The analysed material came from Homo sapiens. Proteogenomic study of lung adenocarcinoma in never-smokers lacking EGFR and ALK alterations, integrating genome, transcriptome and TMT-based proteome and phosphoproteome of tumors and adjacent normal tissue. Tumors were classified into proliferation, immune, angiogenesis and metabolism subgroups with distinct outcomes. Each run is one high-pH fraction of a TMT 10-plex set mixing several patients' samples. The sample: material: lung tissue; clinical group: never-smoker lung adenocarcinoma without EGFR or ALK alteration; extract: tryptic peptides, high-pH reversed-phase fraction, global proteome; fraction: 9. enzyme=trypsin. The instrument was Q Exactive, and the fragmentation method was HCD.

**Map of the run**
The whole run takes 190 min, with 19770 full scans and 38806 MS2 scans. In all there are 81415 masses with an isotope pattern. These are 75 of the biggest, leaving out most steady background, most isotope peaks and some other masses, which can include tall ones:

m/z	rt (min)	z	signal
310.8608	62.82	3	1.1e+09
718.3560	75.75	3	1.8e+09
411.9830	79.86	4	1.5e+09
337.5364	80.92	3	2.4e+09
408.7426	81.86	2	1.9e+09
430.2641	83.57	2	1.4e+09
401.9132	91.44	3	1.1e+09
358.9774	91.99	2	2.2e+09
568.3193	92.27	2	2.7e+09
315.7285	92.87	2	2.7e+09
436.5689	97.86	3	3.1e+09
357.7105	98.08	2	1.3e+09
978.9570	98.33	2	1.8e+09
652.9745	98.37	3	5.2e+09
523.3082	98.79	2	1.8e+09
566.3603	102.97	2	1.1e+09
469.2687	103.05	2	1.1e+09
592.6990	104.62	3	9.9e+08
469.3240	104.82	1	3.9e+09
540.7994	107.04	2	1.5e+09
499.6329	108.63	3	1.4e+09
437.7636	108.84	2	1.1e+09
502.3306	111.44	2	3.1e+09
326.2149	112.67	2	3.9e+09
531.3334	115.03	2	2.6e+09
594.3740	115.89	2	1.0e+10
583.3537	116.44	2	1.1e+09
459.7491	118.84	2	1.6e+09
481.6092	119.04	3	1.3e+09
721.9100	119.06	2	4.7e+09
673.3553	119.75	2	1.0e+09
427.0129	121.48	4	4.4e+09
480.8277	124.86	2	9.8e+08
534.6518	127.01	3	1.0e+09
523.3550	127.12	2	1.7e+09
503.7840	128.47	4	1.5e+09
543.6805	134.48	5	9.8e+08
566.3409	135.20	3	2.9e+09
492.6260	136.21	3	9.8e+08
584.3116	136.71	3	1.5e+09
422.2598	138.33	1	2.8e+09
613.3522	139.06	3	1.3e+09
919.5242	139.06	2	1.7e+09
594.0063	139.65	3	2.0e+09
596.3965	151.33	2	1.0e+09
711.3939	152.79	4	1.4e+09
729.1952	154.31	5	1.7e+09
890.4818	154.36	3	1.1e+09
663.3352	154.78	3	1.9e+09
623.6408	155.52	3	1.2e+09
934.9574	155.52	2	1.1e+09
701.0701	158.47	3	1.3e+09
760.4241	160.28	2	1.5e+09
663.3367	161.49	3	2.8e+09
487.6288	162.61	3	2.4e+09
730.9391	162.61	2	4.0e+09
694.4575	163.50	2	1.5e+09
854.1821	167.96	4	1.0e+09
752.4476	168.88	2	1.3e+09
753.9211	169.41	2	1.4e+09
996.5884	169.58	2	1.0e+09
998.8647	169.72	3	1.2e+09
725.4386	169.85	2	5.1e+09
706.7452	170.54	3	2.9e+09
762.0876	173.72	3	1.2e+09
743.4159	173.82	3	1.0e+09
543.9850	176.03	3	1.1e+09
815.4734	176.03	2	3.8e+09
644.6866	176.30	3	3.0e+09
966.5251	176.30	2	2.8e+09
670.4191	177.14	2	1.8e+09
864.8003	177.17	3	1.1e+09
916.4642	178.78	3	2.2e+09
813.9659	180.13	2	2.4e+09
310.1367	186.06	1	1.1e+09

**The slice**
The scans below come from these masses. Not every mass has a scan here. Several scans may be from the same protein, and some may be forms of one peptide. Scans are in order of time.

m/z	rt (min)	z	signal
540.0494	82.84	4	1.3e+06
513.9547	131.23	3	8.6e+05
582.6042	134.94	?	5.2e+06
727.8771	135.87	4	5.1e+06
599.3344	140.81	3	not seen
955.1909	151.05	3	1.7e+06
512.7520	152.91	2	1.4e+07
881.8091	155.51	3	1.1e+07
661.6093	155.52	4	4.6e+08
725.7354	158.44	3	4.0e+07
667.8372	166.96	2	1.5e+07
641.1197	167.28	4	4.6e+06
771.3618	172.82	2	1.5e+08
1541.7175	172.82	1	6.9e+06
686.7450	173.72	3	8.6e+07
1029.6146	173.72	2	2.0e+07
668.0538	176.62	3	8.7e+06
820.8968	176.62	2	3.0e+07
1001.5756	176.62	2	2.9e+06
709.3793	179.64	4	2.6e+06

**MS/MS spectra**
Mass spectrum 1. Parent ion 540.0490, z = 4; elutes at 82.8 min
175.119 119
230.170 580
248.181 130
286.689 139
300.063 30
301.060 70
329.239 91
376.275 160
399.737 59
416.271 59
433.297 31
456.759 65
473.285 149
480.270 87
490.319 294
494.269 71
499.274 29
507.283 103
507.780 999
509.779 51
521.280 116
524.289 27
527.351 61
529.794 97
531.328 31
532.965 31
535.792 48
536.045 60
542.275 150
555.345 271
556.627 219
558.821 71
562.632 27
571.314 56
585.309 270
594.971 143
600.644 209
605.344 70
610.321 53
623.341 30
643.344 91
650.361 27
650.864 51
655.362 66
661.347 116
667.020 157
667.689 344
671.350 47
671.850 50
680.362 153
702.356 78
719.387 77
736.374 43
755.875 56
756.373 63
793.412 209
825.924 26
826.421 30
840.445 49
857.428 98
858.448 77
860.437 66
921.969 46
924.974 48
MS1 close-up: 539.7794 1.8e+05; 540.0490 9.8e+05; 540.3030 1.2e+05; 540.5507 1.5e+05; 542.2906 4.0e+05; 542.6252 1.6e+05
Peptide: (tmt)-VSRPENEQLRNDNK(tmt)
Probability: 99%
From: Protein LSM14 homolog A (LSM14A, Q8ND56)
Peak assignments: cleaved tag (230.170), b3^2+ (286.689), b1 (329.239), y1 (376.275), b5^2+ (399.737), b2 (416.271), b6^2+ (456.759), b10^3+ (480.270), y2 (490.319), b7^2+ (521.280), precursor-NH3^4+ (535.792), precursor-NH3^4+ isotope (536.045), b3-NH3 (555.345), b12^3+ (556.627), y7^2+ (558.821), b8^2+ (585.309), y3 (605.344), y13^3+ (610.321), y8^2+ (623.341), y9-NH3^2+ (671.850), y9^2+ (680.362), y4-NH3 (702.356), y4 (719.387), y10-NH3^2+ (736.374), y11^2+ (793.412), b12-NH3^2+ (825.924), b12-NH3^2+ isotope (826.421)

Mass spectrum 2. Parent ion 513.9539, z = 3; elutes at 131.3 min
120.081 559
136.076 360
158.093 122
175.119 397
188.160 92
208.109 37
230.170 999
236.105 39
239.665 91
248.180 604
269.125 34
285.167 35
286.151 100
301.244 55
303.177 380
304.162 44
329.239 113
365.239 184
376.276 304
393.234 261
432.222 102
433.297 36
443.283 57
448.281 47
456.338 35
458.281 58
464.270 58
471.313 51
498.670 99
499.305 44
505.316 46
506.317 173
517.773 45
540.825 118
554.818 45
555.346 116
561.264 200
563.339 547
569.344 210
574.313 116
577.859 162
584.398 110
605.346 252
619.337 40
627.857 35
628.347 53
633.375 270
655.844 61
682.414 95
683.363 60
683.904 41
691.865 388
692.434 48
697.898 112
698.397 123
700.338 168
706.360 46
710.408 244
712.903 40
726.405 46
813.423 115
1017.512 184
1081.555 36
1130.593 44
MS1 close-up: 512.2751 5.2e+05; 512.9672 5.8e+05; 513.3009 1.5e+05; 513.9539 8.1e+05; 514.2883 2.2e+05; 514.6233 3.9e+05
Peptide: (tmt)-YIGFLREEQR
Probability: 99%
From: Telomerase protein component 1 (TEP1, Q99973)
Peak assignments: immonium F (120.081), immonium Y (136.076), y1-NH3 (158.093), y1 (175.119), cleaved tag (230.170), y2-H2O (285.167), y2-NH3 (286.151), y2 (303.177), a1 (365.239), b1 (393.234), y3 (432.222), b2 (506.317), y8^2+ (517.773), b7^2+ (554.818), y4 (561.264), b3 (563.339), y9^2+ (574.313), b8^2+ (619.337), a4 (682.414), y5-NH3 (700.338), b4 (710.408), y6-NH3 (813.423), y8-NH3 (1017.512), y9-NH3 (1130.593)

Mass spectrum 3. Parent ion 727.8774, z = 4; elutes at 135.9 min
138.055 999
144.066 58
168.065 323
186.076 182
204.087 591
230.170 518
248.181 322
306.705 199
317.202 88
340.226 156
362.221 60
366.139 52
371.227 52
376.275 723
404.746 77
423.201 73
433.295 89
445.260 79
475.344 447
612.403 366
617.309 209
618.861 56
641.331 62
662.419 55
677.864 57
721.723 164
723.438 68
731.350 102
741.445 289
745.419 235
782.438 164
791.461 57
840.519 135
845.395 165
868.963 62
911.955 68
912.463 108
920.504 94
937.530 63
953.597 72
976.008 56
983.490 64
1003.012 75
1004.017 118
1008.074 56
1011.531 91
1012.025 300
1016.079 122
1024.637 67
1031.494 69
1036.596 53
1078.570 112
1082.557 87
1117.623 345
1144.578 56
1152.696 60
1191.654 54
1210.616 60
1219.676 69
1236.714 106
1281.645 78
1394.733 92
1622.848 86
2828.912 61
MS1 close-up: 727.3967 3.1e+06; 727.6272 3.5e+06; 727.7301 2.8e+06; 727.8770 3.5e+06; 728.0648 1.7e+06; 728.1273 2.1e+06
Peptide: (tmt)-TNSTFVQALVEHVK(tmt) with an N-glycan of about 876 Da, composition not settled, taking the precursor as the M+1 isotope peak
Probability: 90%
From: Prosaposin (PSAP, P07602)
Peak assignments: oxonium HexNAc fragment (138.055), oxonium HexNAc fragment (144.066), oxonium HexNAc-2H2O (168.065), oxonium HexNAc-H2O (186.076), oxonium HexNAc (204.087), cleaved tag (230.170), y3^2+ (306.705), y4-H2O^2+ (362.221), oxonium HexHexNAc (366.139), y4^2+ (371.227), y1 (376.275), b2 (445.260), y2 (475.344), y3 (612.403), y4-H2O (723.438), y4 (741.445), Y1^3+ (745.419), y5 (840.519), y6 (953.597), Y0^2+ (1016.079), y7 (1024.637), b8 (1078.570), Y1^2+ (1117.623), y8 (1152.696), b9 (1191.654)

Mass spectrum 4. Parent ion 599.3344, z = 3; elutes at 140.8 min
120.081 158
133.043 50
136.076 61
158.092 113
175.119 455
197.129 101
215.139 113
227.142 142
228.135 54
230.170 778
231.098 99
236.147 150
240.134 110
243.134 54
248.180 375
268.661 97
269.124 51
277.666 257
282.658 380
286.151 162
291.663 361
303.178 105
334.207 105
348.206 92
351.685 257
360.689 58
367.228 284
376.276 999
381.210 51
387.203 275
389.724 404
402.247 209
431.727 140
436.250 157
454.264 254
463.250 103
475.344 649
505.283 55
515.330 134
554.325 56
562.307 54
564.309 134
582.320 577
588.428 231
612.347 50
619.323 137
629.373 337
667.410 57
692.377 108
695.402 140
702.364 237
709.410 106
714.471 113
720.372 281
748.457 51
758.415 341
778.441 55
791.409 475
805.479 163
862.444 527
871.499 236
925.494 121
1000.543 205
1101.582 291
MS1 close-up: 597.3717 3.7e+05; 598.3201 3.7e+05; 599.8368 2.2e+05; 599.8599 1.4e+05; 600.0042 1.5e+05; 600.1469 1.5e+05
Peptide: (tmt)-HSQITELENLVQR
Probability: 99%
From: Coiled-coil domain-containing protein 68 (CCDC68, Q9H2F9)
Peak assignments: y1-NH3 (158.092), y1 (175.119), int(IT-H2O) (197.129), int(IT) (215.139), int(NL) (228.135), cleaved tag (230.170), int(TE) (231.098), int(EL) (243.134), b3-H2O^2+ (282.658), y2-NH3 (286.151), b3^2+ (291.663), y2 (303.178), b4^2+ (348.206), b1 (367.228), b5-H2O^2+ (389.724), y3 (402.247), y7^2+ (436.250), b2 (454.264), b6^2+ (463.250), y4 (515.330), a3 (554.325), b3-H2O (564.309), b3 (582.320), y5-NH3 (612.347), y5 (629.373), a4 (667.410), b4 (695.402), y6 (758.415), b5-H2O (778.441), y7 (871.499), b6 (925.494), y8 (1000.543), y9 (1101.582)

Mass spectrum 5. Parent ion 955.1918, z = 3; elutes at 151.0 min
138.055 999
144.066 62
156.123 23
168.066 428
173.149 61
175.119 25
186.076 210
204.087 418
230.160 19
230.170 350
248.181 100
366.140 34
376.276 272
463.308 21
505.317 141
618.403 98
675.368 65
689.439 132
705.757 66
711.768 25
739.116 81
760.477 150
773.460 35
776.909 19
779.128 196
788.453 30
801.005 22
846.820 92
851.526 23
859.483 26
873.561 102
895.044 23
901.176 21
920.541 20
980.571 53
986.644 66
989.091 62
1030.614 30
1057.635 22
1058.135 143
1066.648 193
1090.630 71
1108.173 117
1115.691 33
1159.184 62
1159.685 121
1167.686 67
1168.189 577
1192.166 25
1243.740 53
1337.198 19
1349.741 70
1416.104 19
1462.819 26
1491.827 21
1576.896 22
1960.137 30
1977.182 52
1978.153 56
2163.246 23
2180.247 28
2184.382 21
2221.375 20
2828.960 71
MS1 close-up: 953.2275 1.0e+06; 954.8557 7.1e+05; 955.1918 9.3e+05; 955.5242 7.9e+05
Peptide: (tmt)-N(HexNAc2Hex2)STK(tmt)QEILAALEK(tmt) isolated at M+1
Probability: 90%
From: Prosaposin (PSAP, P07602)
Peak assignments: oxonium HexNAc fragment (138.055), oxonium HexNAc fragment (144.066), oxonium HexNAc-2H2O (168.066), oxonium HexNAc-H2O (186.076), oxonium HexNAc (204.087), cleaved tag (230.170), oxonium HexHexNAc (366.140), y1 (376.276), y2 (505.317), y3 (618.403), y4 (689.439), y5 (760.477), Y1^3+ (779.128), y10^2+ (801.005), Y2^3+ (846.820), y11^2+ (851.526), y6 (873.561), y12^2+ (895.044), y7 (986.644), Y0^2+ (1066.648), y8 (1115.691), Y1^2+ (1168.189), y9 (1243.740)

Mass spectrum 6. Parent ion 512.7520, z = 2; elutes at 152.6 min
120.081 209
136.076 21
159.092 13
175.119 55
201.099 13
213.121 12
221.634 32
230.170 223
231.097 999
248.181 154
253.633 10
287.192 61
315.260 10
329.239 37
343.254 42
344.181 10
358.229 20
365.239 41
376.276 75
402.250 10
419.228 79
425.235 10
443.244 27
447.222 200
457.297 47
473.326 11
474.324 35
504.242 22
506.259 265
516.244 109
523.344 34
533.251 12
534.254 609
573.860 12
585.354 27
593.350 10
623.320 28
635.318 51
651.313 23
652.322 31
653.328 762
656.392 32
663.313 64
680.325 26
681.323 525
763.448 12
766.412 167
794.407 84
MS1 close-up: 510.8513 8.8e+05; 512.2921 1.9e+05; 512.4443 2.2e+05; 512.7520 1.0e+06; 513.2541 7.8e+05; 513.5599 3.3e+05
Peptide: (tmt)-GC(cam)SFLPD
Probability: 90%
From: Prosaposin (PSAP, P07602)
Peak assignments: immonium F (120.081), cleaved tag (230.170), y2 (231.097), b1 (287.192), y3 (344.181), a2 (419.228), b2 (447.222), precursor-NH3^2+ (504.242), a3 (506.259), b3-H2O (516.244), b3 (534.254), a4 (653.328), b4-H2O (663.313), b4 (681.323), a5 (766.412), b5 (794.407)

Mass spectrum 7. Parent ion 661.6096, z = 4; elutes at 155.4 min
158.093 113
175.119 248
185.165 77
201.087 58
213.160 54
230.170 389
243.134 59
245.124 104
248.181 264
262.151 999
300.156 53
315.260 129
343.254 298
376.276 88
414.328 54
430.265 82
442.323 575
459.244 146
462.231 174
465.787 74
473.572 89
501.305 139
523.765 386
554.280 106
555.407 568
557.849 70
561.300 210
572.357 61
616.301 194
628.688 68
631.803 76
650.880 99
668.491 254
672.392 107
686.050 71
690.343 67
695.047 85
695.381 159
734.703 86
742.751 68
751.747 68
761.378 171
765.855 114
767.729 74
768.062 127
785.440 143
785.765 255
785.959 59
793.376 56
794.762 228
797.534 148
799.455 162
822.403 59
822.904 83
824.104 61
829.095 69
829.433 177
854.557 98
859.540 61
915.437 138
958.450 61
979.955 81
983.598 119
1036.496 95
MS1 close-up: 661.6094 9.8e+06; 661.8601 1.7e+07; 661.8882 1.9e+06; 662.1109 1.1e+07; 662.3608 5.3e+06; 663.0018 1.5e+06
Peptide: (tmt)-LVILEGELERSEERAEVAESR
Probability: 99%
From: Isoform 2 of Tropomyosin beta chain (TPM2, P07951-2) (or a close relative)
Peak assignments: y1-NH3 (158.093), y1 (175.119), int(VI-CO) (185.165), int(AE) (201.087), int(VI) (213.160), cleaved tag (230.170), int(LE) (243.134), y2-NH3 (245.124), y2 (262.151), int(LEG) (300.156), a1 (315.260), b1 (343.254), a2 (414.328), b2 (442.323), y8^2+ (459.244), y4 (462.231), y12^3+ (473.572), y9^2+ (523.765), y14^3+ (554.280), b3 (555.407), y5 (561.300), y16^3+ (616.301), y11^2+ (631.803), b4 (668.491), y6 (690.343), b16^3+ (695.047), b16^3+ isotope (695.381), y19^3+ (734.703), b18^3+ (751.747), y7 (761.378), y13-NH3^2+ (765.855), y20^3+ (767.729), y20^3+ isotope (768.062), b19^3+ (794.762), b5 (797.534), b12^2+ (799.455), y14-NH3^2+ (822.403), y14-NH3^2+ isotope (822.904), b6 (854.557), y16-NH3^2+ (915.437), y17-NH3^2+ (979.955), b7 (983.598), y18-NH3^2+ (1036.496)

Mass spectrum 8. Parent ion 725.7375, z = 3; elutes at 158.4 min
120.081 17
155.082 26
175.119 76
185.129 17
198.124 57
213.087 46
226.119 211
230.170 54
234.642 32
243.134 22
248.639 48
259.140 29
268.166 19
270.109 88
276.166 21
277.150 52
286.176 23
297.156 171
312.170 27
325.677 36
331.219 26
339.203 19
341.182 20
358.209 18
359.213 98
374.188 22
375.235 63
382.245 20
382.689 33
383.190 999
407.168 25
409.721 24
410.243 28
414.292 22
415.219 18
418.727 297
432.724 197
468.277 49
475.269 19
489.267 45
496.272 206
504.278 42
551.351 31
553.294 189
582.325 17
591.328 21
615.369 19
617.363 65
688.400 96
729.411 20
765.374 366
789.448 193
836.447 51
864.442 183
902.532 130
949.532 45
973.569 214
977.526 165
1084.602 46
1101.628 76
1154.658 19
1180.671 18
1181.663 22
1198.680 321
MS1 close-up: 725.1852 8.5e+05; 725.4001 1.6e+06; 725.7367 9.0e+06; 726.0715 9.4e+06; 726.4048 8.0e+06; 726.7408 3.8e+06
Peptide: (tmt)-EHGPDVLPQALTALEVTR
Probability: 99%
From: Telomerase protein component 1 (TEP1, Q99973)
Peak assignments: int(GP) (155.082), y1 (175.119), int(AL) (185.129), int(PQ-CO) (198.124), int(PD) (213.087), int(PQ) (226.119), cleaved tag (230.170), int(LE) (243.134), b2^2+ (248.639), y2-NH3 (259.140), int(ALT-H2O) (268.166), int(GPD) (270.109), y2 (276.166), b3^2+ (277.150), int(ALT) (286.176), int(PQA) (297.156), b4^2+ (325.677), a1 (331.219), int(LPQ) (339.203), y3-NH3 (358.209), b1 (359.213), b5-H2O^2+ (374.188), y3 (375.235), b5^2+ (383.190), int(HGPD) (407.168), int(LPQA) (410.243), int(TALE) (415.219), b6^2+ (432.724), a2 (468.277), b7^2+ (489.267), b2 (496.272), y4 (504.278), b3 (553.294), int(PQALTA) (582.325), y11-NH3^2+ (591.328), y5 (617.363), y6 (688.400), b5 (765.374), y7 (789.448), a6 (836.447), b6 (864.442), y8 (902.532), a7 (949.532), y9 (973.569), b7 (977.526), y10-NH3 (1084.602), y10 (1101.628), y11-H2O (1180.671), y11-NH3 (1181.663), y11 (1198.680)

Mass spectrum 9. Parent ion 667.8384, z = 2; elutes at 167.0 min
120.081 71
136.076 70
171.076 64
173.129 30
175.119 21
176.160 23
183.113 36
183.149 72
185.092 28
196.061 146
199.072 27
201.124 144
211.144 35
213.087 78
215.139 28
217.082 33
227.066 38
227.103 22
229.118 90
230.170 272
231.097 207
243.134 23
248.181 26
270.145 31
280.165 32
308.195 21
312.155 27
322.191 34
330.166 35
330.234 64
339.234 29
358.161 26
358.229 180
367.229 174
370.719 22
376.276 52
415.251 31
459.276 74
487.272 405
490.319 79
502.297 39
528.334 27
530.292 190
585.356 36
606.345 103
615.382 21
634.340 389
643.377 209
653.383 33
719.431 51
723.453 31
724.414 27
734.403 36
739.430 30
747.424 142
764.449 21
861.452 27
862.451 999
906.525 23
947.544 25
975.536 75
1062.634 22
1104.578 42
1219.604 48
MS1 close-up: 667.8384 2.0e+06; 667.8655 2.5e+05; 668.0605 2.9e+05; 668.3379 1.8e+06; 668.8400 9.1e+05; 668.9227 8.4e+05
Peptide: (tmt)-QEFLDIEDP
Probability: 99%
From: Metalloproteinase inhibitor 2 (TIMP2, P16035)
Peak assignments: immonium F (120.081), int(LD-CO) (201.124), y2-H2O (213.087), int(IE-CO) (215.139), int(LD) (229.118), cleaved tag (230.170), y2 (231.097), int(IE) (243.134), a1 (330.234), int(DIE) (358.161), b1 (358.229), a2 (459.276), b2 (487.272), a3 (606.345), b3 (634.340), a4 (719.431), b4 (747.424), b5 (862.451), a6 (947.544), b6 (975.536), b7 (1104.578), b8 (1219.604)
Probably mixed in: (tmt)-NALGPGLSPELGPLPALR (3+), giving y1 (175.119), b2 (415.251), b3 (528.334), b4 (585.356), y7 (723.453), b6 (739.430), y10 (1062.634)

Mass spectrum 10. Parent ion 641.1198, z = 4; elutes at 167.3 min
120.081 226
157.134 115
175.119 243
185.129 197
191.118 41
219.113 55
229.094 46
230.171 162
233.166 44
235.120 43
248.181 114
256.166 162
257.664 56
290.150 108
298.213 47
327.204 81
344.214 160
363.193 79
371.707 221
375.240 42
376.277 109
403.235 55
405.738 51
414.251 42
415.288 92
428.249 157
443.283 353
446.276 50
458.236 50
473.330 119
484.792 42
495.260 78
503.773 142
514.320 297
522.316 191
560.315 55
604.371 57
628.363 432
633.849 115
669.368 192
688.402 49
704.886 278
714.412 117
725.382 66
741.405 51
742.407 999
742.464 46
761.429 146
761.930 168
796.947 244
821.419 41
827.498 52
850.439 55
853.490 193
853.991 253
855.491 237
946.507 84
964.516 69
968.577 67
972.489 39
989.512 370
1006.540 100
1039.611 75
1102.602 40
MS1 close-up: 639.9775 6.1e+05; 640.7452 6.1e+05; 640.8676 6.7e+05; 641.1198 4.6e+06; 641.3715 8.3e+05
Peptide: (tmt)-NVANNILAIAAFLPAC(cam)RPHLR isolated at M+1
Probability: 99%
From: Telomerase protein component 1 (TEP1, Q99973)
Peak assignments: immonium F (120.081), int(LA-CO) (157.134), y1 (175.119), int(LA) (185.129), int(AF-CO) (191.118), int(AF) (219.113), int(NN) (229.094), cleaved tag (230.171), int(PH) (235.120), int(AIA) (256.166), int(AAF) (290.150), int(ILA) (298.213), int(AIAA) (327.204), b1 (344.214), int(IAAF) (403.235), a2 (415.288), b2 (443.283), y8-NH3^2+ (495.260), y8^2+ (503.773), b3 (514.320), y4 (522.316), y9^2+ (560.315), b4 (628.363), y10^2+ (633.849), y11^2+ (669.368), y12^2+ (704.886), a5 (714.412), b5-NH3 (725.382), b5 (742.407), y13^2+ (761.429), y13^2+ isotope (761.930), y14^2+ (796.947), y6-NH3 (821.419), a6 (827.498), y15^2+ (853.490), y15^2+ isotope (853.991), b6 (855.491), b7 (968.577), y8-NH3 (989.512), y8 (1006.540), b8 (1039.611), y9-NH3 (1102.602)

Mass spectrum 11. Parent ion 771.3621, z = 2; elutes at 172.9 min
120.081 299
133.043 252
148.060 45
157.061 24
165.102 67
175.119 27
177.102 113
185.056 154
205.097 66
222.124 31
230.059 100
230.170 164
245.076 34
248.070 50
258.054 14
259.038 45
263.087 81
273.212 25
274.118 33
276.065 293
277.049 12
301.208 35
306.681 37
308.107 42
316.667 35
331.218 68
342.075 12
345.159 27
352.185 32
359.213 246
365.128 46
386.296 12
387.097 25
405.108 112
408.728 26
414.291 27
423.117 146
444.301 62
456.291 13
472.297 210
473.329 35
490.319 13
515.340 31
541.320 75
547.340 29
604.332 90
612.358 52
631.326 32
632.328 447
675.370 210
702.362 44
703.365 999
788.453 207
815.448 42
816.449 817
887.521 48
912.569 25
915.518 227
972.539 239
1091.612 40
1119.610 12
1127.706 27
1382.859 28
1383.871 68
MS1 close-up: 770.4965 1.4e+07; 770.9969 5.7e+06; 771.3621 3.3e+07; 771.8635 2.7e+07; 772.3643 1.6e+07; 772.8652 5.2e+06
Peptide: (tmt)-EIC(cam)ALVGFC(cam)DE
Probability: 99%
From: Prosaposin (PSAP, P07602)
Peak assignments: immonium F (120.081), immonium C(cam) (133.043), y1 (148.060), int(GF-CO) (177.102), int(GF) (205.097), cleaved tag (230.170), y2-H2O (245.076), int(C(cam)D-CO) (248.070), y2 (263.087), int(C(cam)D) (276.065), int(FC(cam)) (308.107), a1 (331.218), int(IC(cam)A) (345.159), b1 (359.213), int(GFC(cam)) (365.128), y3-H2O (405.108), y3 (423.117), a2 (444.301), b2 (472.297), a3 (604.332), b3 (632.328), a4 (675.370), b4 (703.365), a5 (788.453), b5 (816.449), a6 (887.521), b6 (915.518), b7 (972.539), a8 (1091.612), b8 (1119.610)

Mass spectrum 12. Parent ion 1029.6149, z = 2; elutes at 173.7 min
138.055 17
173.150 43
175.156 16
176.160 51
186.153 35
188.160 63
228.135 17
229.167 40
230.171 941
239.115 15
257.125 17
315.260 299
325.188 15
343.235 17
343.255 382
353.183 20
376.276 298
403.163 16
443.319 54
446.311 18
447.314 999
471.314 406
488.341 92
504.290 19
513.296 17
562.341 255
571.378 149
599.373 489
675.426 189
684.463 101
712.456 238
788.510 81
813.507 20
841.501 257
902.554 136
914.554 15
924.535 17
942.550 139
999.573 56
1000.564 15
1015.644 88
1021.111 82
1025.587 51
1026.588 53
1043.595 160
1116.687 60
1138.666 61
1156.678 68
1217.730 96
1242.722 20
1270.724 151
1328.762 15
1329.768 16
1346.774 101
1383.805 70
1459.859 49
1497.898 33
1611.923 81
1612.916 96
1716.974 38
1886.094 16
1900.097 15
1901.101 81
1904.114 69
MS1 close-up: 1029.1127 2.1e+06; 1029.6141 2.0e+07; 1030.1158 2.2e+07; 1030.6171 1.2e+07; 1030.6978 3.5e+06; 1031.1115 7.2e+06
Peptide: (tmt)-IQQIETTLNILDAK(tmt)
Probability: 99%
From: WASH complex subunit 3 (WASHC3, Q9Y3C0)
Peak assignments: int(LN) (228.135), cleaved tag (230.171), int(QQ) (257.125), a1 (315.260), b1 (343.255), y1 (376.276), a2 (443.319), y2 (447.314), b2 (471.314), y3 (562.341), a3 (571.378), b3 (599.373), y4 (675.426), a4 (684.463), b4 (712.456), y5 (788.510), a5 (813.507), b5 (841.501), y6 (902.554), a6 (914.554), b6-H2O (924.535), b6 (942.550), y7 (1015.644), precursor-NH3^2+ (1021.111), b7-H2O (1025.587), b7-H2O isotope (1026.588), b7 (1043.595), y8 (1116.687), b8-H2O (1138.666), b8 (1156.678), y9 (1217.730), a9 (1242.722), b9 (1270.724), y10-H2O (1328.762), y10-H2O isotope (1329.768), y10 (1346.774), b10 (1383.805), y11 (1459.859), b12 (1611.923), b12 isotope (1612.916)

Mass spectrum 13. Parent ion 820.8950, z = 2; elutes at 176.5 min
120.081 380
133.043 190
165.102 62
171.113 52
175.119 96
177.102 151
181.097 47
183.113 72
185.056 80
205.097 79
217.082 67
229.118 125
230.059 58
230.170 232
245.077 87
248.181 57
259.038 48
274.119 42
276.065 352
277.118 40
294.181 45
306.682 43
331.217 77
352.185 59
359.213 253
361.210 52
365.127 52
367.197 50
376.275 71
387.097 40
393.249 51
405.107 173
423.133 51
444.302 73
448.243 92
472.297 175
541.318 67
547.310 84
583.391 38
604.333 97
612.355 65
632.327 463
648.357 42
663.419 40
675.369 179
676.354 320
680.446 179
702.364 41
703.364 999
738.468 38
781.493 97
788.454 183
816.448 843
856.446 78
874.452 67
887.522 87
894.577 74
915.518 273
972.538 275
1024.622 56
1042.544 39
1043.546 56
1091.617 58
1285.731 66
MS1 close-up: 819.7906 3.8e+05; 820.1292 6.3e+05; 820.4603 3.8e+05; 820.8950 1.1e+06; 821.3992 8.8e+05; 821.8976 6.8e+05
Against scan 11, this peptide measures about 99.07 Da heavier. Recurring here: scan 11's b1, b2, b3, b4, b5, b6 and b7.
Peptide: (tmt)-EIC(cam)ALVGFC(cam)DEV
Probability: 99%
From: Prosaposin (PSAP, P07602)
Peak assignments: immonium F (120.081), immonium C(cam) (133.043), int(GF-CO) (177.102), int(GF) (205.097), int(DE-CO) (217.082), y2-H2O (229.118), cleaved tag (230.170), int(DE) (245.077), int(C(cam)D) (276.065), a1 (331.217), b1 (359.213), int(GFC(cam)) (365.127), int(C(cam)DE-H2O) (387.097), int(C(cam)DE) (405.107), int(FC(cam)D) (423.133), a2 (444.302), b2 (472.297), a3 (604.333), b3 (632.327), a4 (675.369), b4 (703.364), a5 (788.454), b5 (816.448), a6 (887.522), b6 (915.518), b7 (972.538)

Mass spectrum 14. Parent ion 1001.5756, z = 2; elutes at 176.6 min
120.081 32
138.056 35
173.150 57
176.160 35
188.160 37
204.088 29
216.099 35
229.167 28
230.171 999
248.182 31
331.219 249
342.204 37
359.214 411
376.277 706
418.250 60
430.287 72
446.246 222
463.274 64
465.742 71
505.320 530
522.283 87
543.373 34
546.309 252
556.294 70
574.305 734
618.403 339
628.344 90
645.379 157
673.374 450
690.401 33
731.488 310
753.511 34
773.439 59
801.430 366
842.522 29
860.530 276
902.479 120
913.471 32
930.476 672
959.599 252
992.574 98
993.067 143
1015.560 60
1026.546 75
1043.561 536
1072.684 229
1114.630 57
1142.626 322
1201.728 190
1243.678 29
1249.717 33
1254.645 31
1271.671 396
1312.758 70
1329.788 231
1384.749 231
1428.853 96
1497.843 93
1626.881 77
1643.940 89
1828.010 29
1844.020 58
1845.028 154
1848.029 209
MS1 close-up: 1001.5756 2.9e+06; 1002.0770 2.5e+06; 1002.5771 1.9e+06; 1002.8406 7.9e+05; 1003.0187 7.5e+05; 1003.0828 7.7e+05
Peptide: (tmt)-ESQVQELVELIEK(tmt)
Probability: 99%
From: GTPase IMAP family member 7 (GIMAP7, Q8NHV1)
Peak assignments: int(SQ) (216.099), cleaved tag (230.171), a1 (331.219), int(ELV) (342.204), b1 (359.214), y1 (376.277), a2 (418.250), b2 (446.246), y2 (505.320), a3 (546.309), b3-H2O (556.294), b3 (574.305), y3 (618.403), a4 (645.379), b4 (673.374), y4 (731.488), a5 (773.439), b5 (801.430), y5-H2O (842.522), y5 (860.530), a6 (902.479), b6 (930.476), y6 (959.599), precursor-H2O^2+ (992.574), precursor-NH3^2+ (993.067), a7 (1015.560), b7 (1043.561), y7 (1072.684), a8 (1114.630), b8 (1142.626), y8 (1201.728), a9 (1243.678), b9-NH3 (1254.645), b9 (1271.671), y9-NH3 (1312.758), y9 (1329.788), b10 (1384.749), y10 (1428.853), b11 (1497.843), b12 (1626.881), y12 (1643.940)

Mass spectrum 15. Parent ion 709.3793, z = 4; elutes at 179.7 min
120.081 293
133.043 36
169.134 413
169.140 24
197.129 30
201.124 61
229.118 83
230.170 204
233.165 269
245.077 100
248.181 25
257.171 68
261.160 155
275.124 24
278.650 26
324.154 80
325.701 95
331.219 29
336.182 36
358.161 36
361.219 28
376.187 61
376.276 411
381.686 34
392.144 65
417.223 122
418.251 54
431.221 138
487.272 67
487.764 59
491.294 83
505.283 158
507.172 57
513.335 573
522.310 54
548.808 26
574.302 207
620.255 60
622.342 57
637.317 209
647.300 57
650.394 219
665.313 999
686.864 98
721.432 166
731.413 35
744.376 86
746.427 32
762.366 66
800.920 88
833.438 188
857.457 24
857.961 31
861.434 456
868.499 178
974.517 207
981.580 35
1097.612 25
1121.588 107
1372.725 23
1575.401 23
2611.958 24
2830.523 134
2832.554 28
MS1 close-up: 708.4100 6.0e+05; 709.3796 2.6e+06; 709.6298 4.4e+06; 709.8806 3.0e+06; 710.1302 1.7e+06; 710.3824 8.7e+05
Peptide: (tmt)-TSSC(cam)PVIFILDEFDLFAHHK(tmt)
Probability: 99%
From: Origin recognition complex subunit 4 (ORC4, O43929)
Peak assignments: immonium F (120.081), immonium C(cam) (133.043), int(PV-CO) (169.134), int(PV) (197.129), int(LD-CO) (201.124), int(LD) (229.118), cleaved tag (230.170), int(IF-CO) (233.165), int(DE) (245.077), y2^2+ (257.171), int(IF) (261.160), int(HH) (275.124), y3^2+ (325.701), b1 (331.219), int(LDE) (358.161), y4^2+ (361.219), int(FDL) (376.187), y1 (376.276), int(DEF) (392.144), b2 (418.251), b3-H2O (487.272), y6^2+ (491.294), b3 (505.283), int(DEFD) (507.172), y2 (513.335), y7^2+ (548.808), y8^2+ (622.342), a4 (637.317), b4-H2O (647.300), y3 (650.394), b4 (665.313), y9^2+ (686.864), y4 (721.432), y10^2+ (744.376), b5 (762.366), y11^2+ (800.920), a6 (833.438), y12^2+ (857.457), y12^2+ isotope (857.961), b6 (861.434), y5 (868.499), b7 (974.517), y6 (981.580), b8 (1121.588), y9 (1372.725)

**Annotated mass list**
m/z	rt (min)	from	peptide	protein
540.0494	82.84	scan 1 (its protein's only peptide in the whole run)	(tmt)-VSRPENEQLRNDNK(tmt)	LSM14A (rests on one peptide)
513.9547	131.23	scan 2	(tmt)-YIGFLREEQR	TEP1
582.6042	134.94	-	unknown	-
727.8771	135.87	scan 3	(tmt)-TNSTFVQALVEHVK(tmt), glycosylated (about 876 Da of glycan, composition uncertain), taking the precursor as the M+1 isotope peak	PSAP
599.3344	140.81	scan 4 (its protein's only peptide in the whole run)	(tmt)-HSQITELENLVQR	CCDC68 (rests on one peptide)
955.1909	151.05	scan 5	(tmt)-N(HexNAc2Hex2)STK(tmt)QEILAALEK(tmt) isolated at M+1	PSAP
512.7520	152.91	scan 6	(tmt)-GC(cam)SFLPD	PSAP
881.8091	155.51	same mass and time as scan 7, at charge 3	(tmt)-LVILEGELERSEERAEVAESR	TPM2 (or a close relative)
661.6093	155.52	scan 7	(tmt)-LVILEGELERSEERAEVAESR	TPM2 (or a close relative)
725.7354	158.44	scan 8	(tmt)-EHGPDVLPQALTALEVTR	TEP1
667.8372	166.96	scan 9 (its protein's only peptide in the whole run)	(tmt)-QEFLDIEDP	TIMP2 (rests on one peptide)
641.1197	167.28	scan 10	(tmt)-NVANNILAIAAFLPAC(cam)RPHLR isolated at M+1	TEP1
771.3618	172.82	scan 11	(tmt)-EIC(cam)ALVGFC(cam)DE	PSAP
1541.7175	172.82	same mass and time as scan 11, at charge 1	(tmt)-EIC(cam)ALVGFC(cam)DE	PSAP
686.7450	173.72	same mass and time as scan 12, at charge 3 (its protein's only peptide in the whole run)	(tmt)-IQQIETTLNILDAK(tmt)	WASHC3 (rests on one peptide)
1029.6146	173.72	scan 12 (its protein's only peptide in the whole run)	(tmt)-IQQIETTLNILDAK(tmt)	WASHC3 (rests on one peptide)
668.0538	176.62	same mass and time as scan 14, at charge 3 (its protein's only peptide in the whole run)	(tmt)-ESQVQELVELIEK(tmt)	GIMAP7 (rests on one peptide)
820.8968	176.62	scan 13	(tmt)-EIC(cam)ALVGFC(cam)DEV	PSAP
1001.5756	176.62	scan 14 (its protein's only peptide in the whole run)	(tmt)-ESQVQELVELIEK(tmt)	GIMAP7 (rests on one peptide)
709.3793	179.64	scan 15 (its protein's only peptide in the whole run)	(tmt)-TSSC(cam)PVIFILDEFDLFAHHK(tmt)	ORC4 (rests on one peptide)

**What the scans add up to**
- Scans 2, 8 and 10: 3 peptides of Telomerase protein component 1 (TEP1, Q99973). These scans cover residues 303-323, 412-421 and 1406-1423 of its 2627 residues.
- Scans 3, 5, 6, 11 and 13: 5 peptides of Prosaposin (PSAP, P07602). These scans cover residues 214-227, 263-274 and 426-445 of its 524 residues.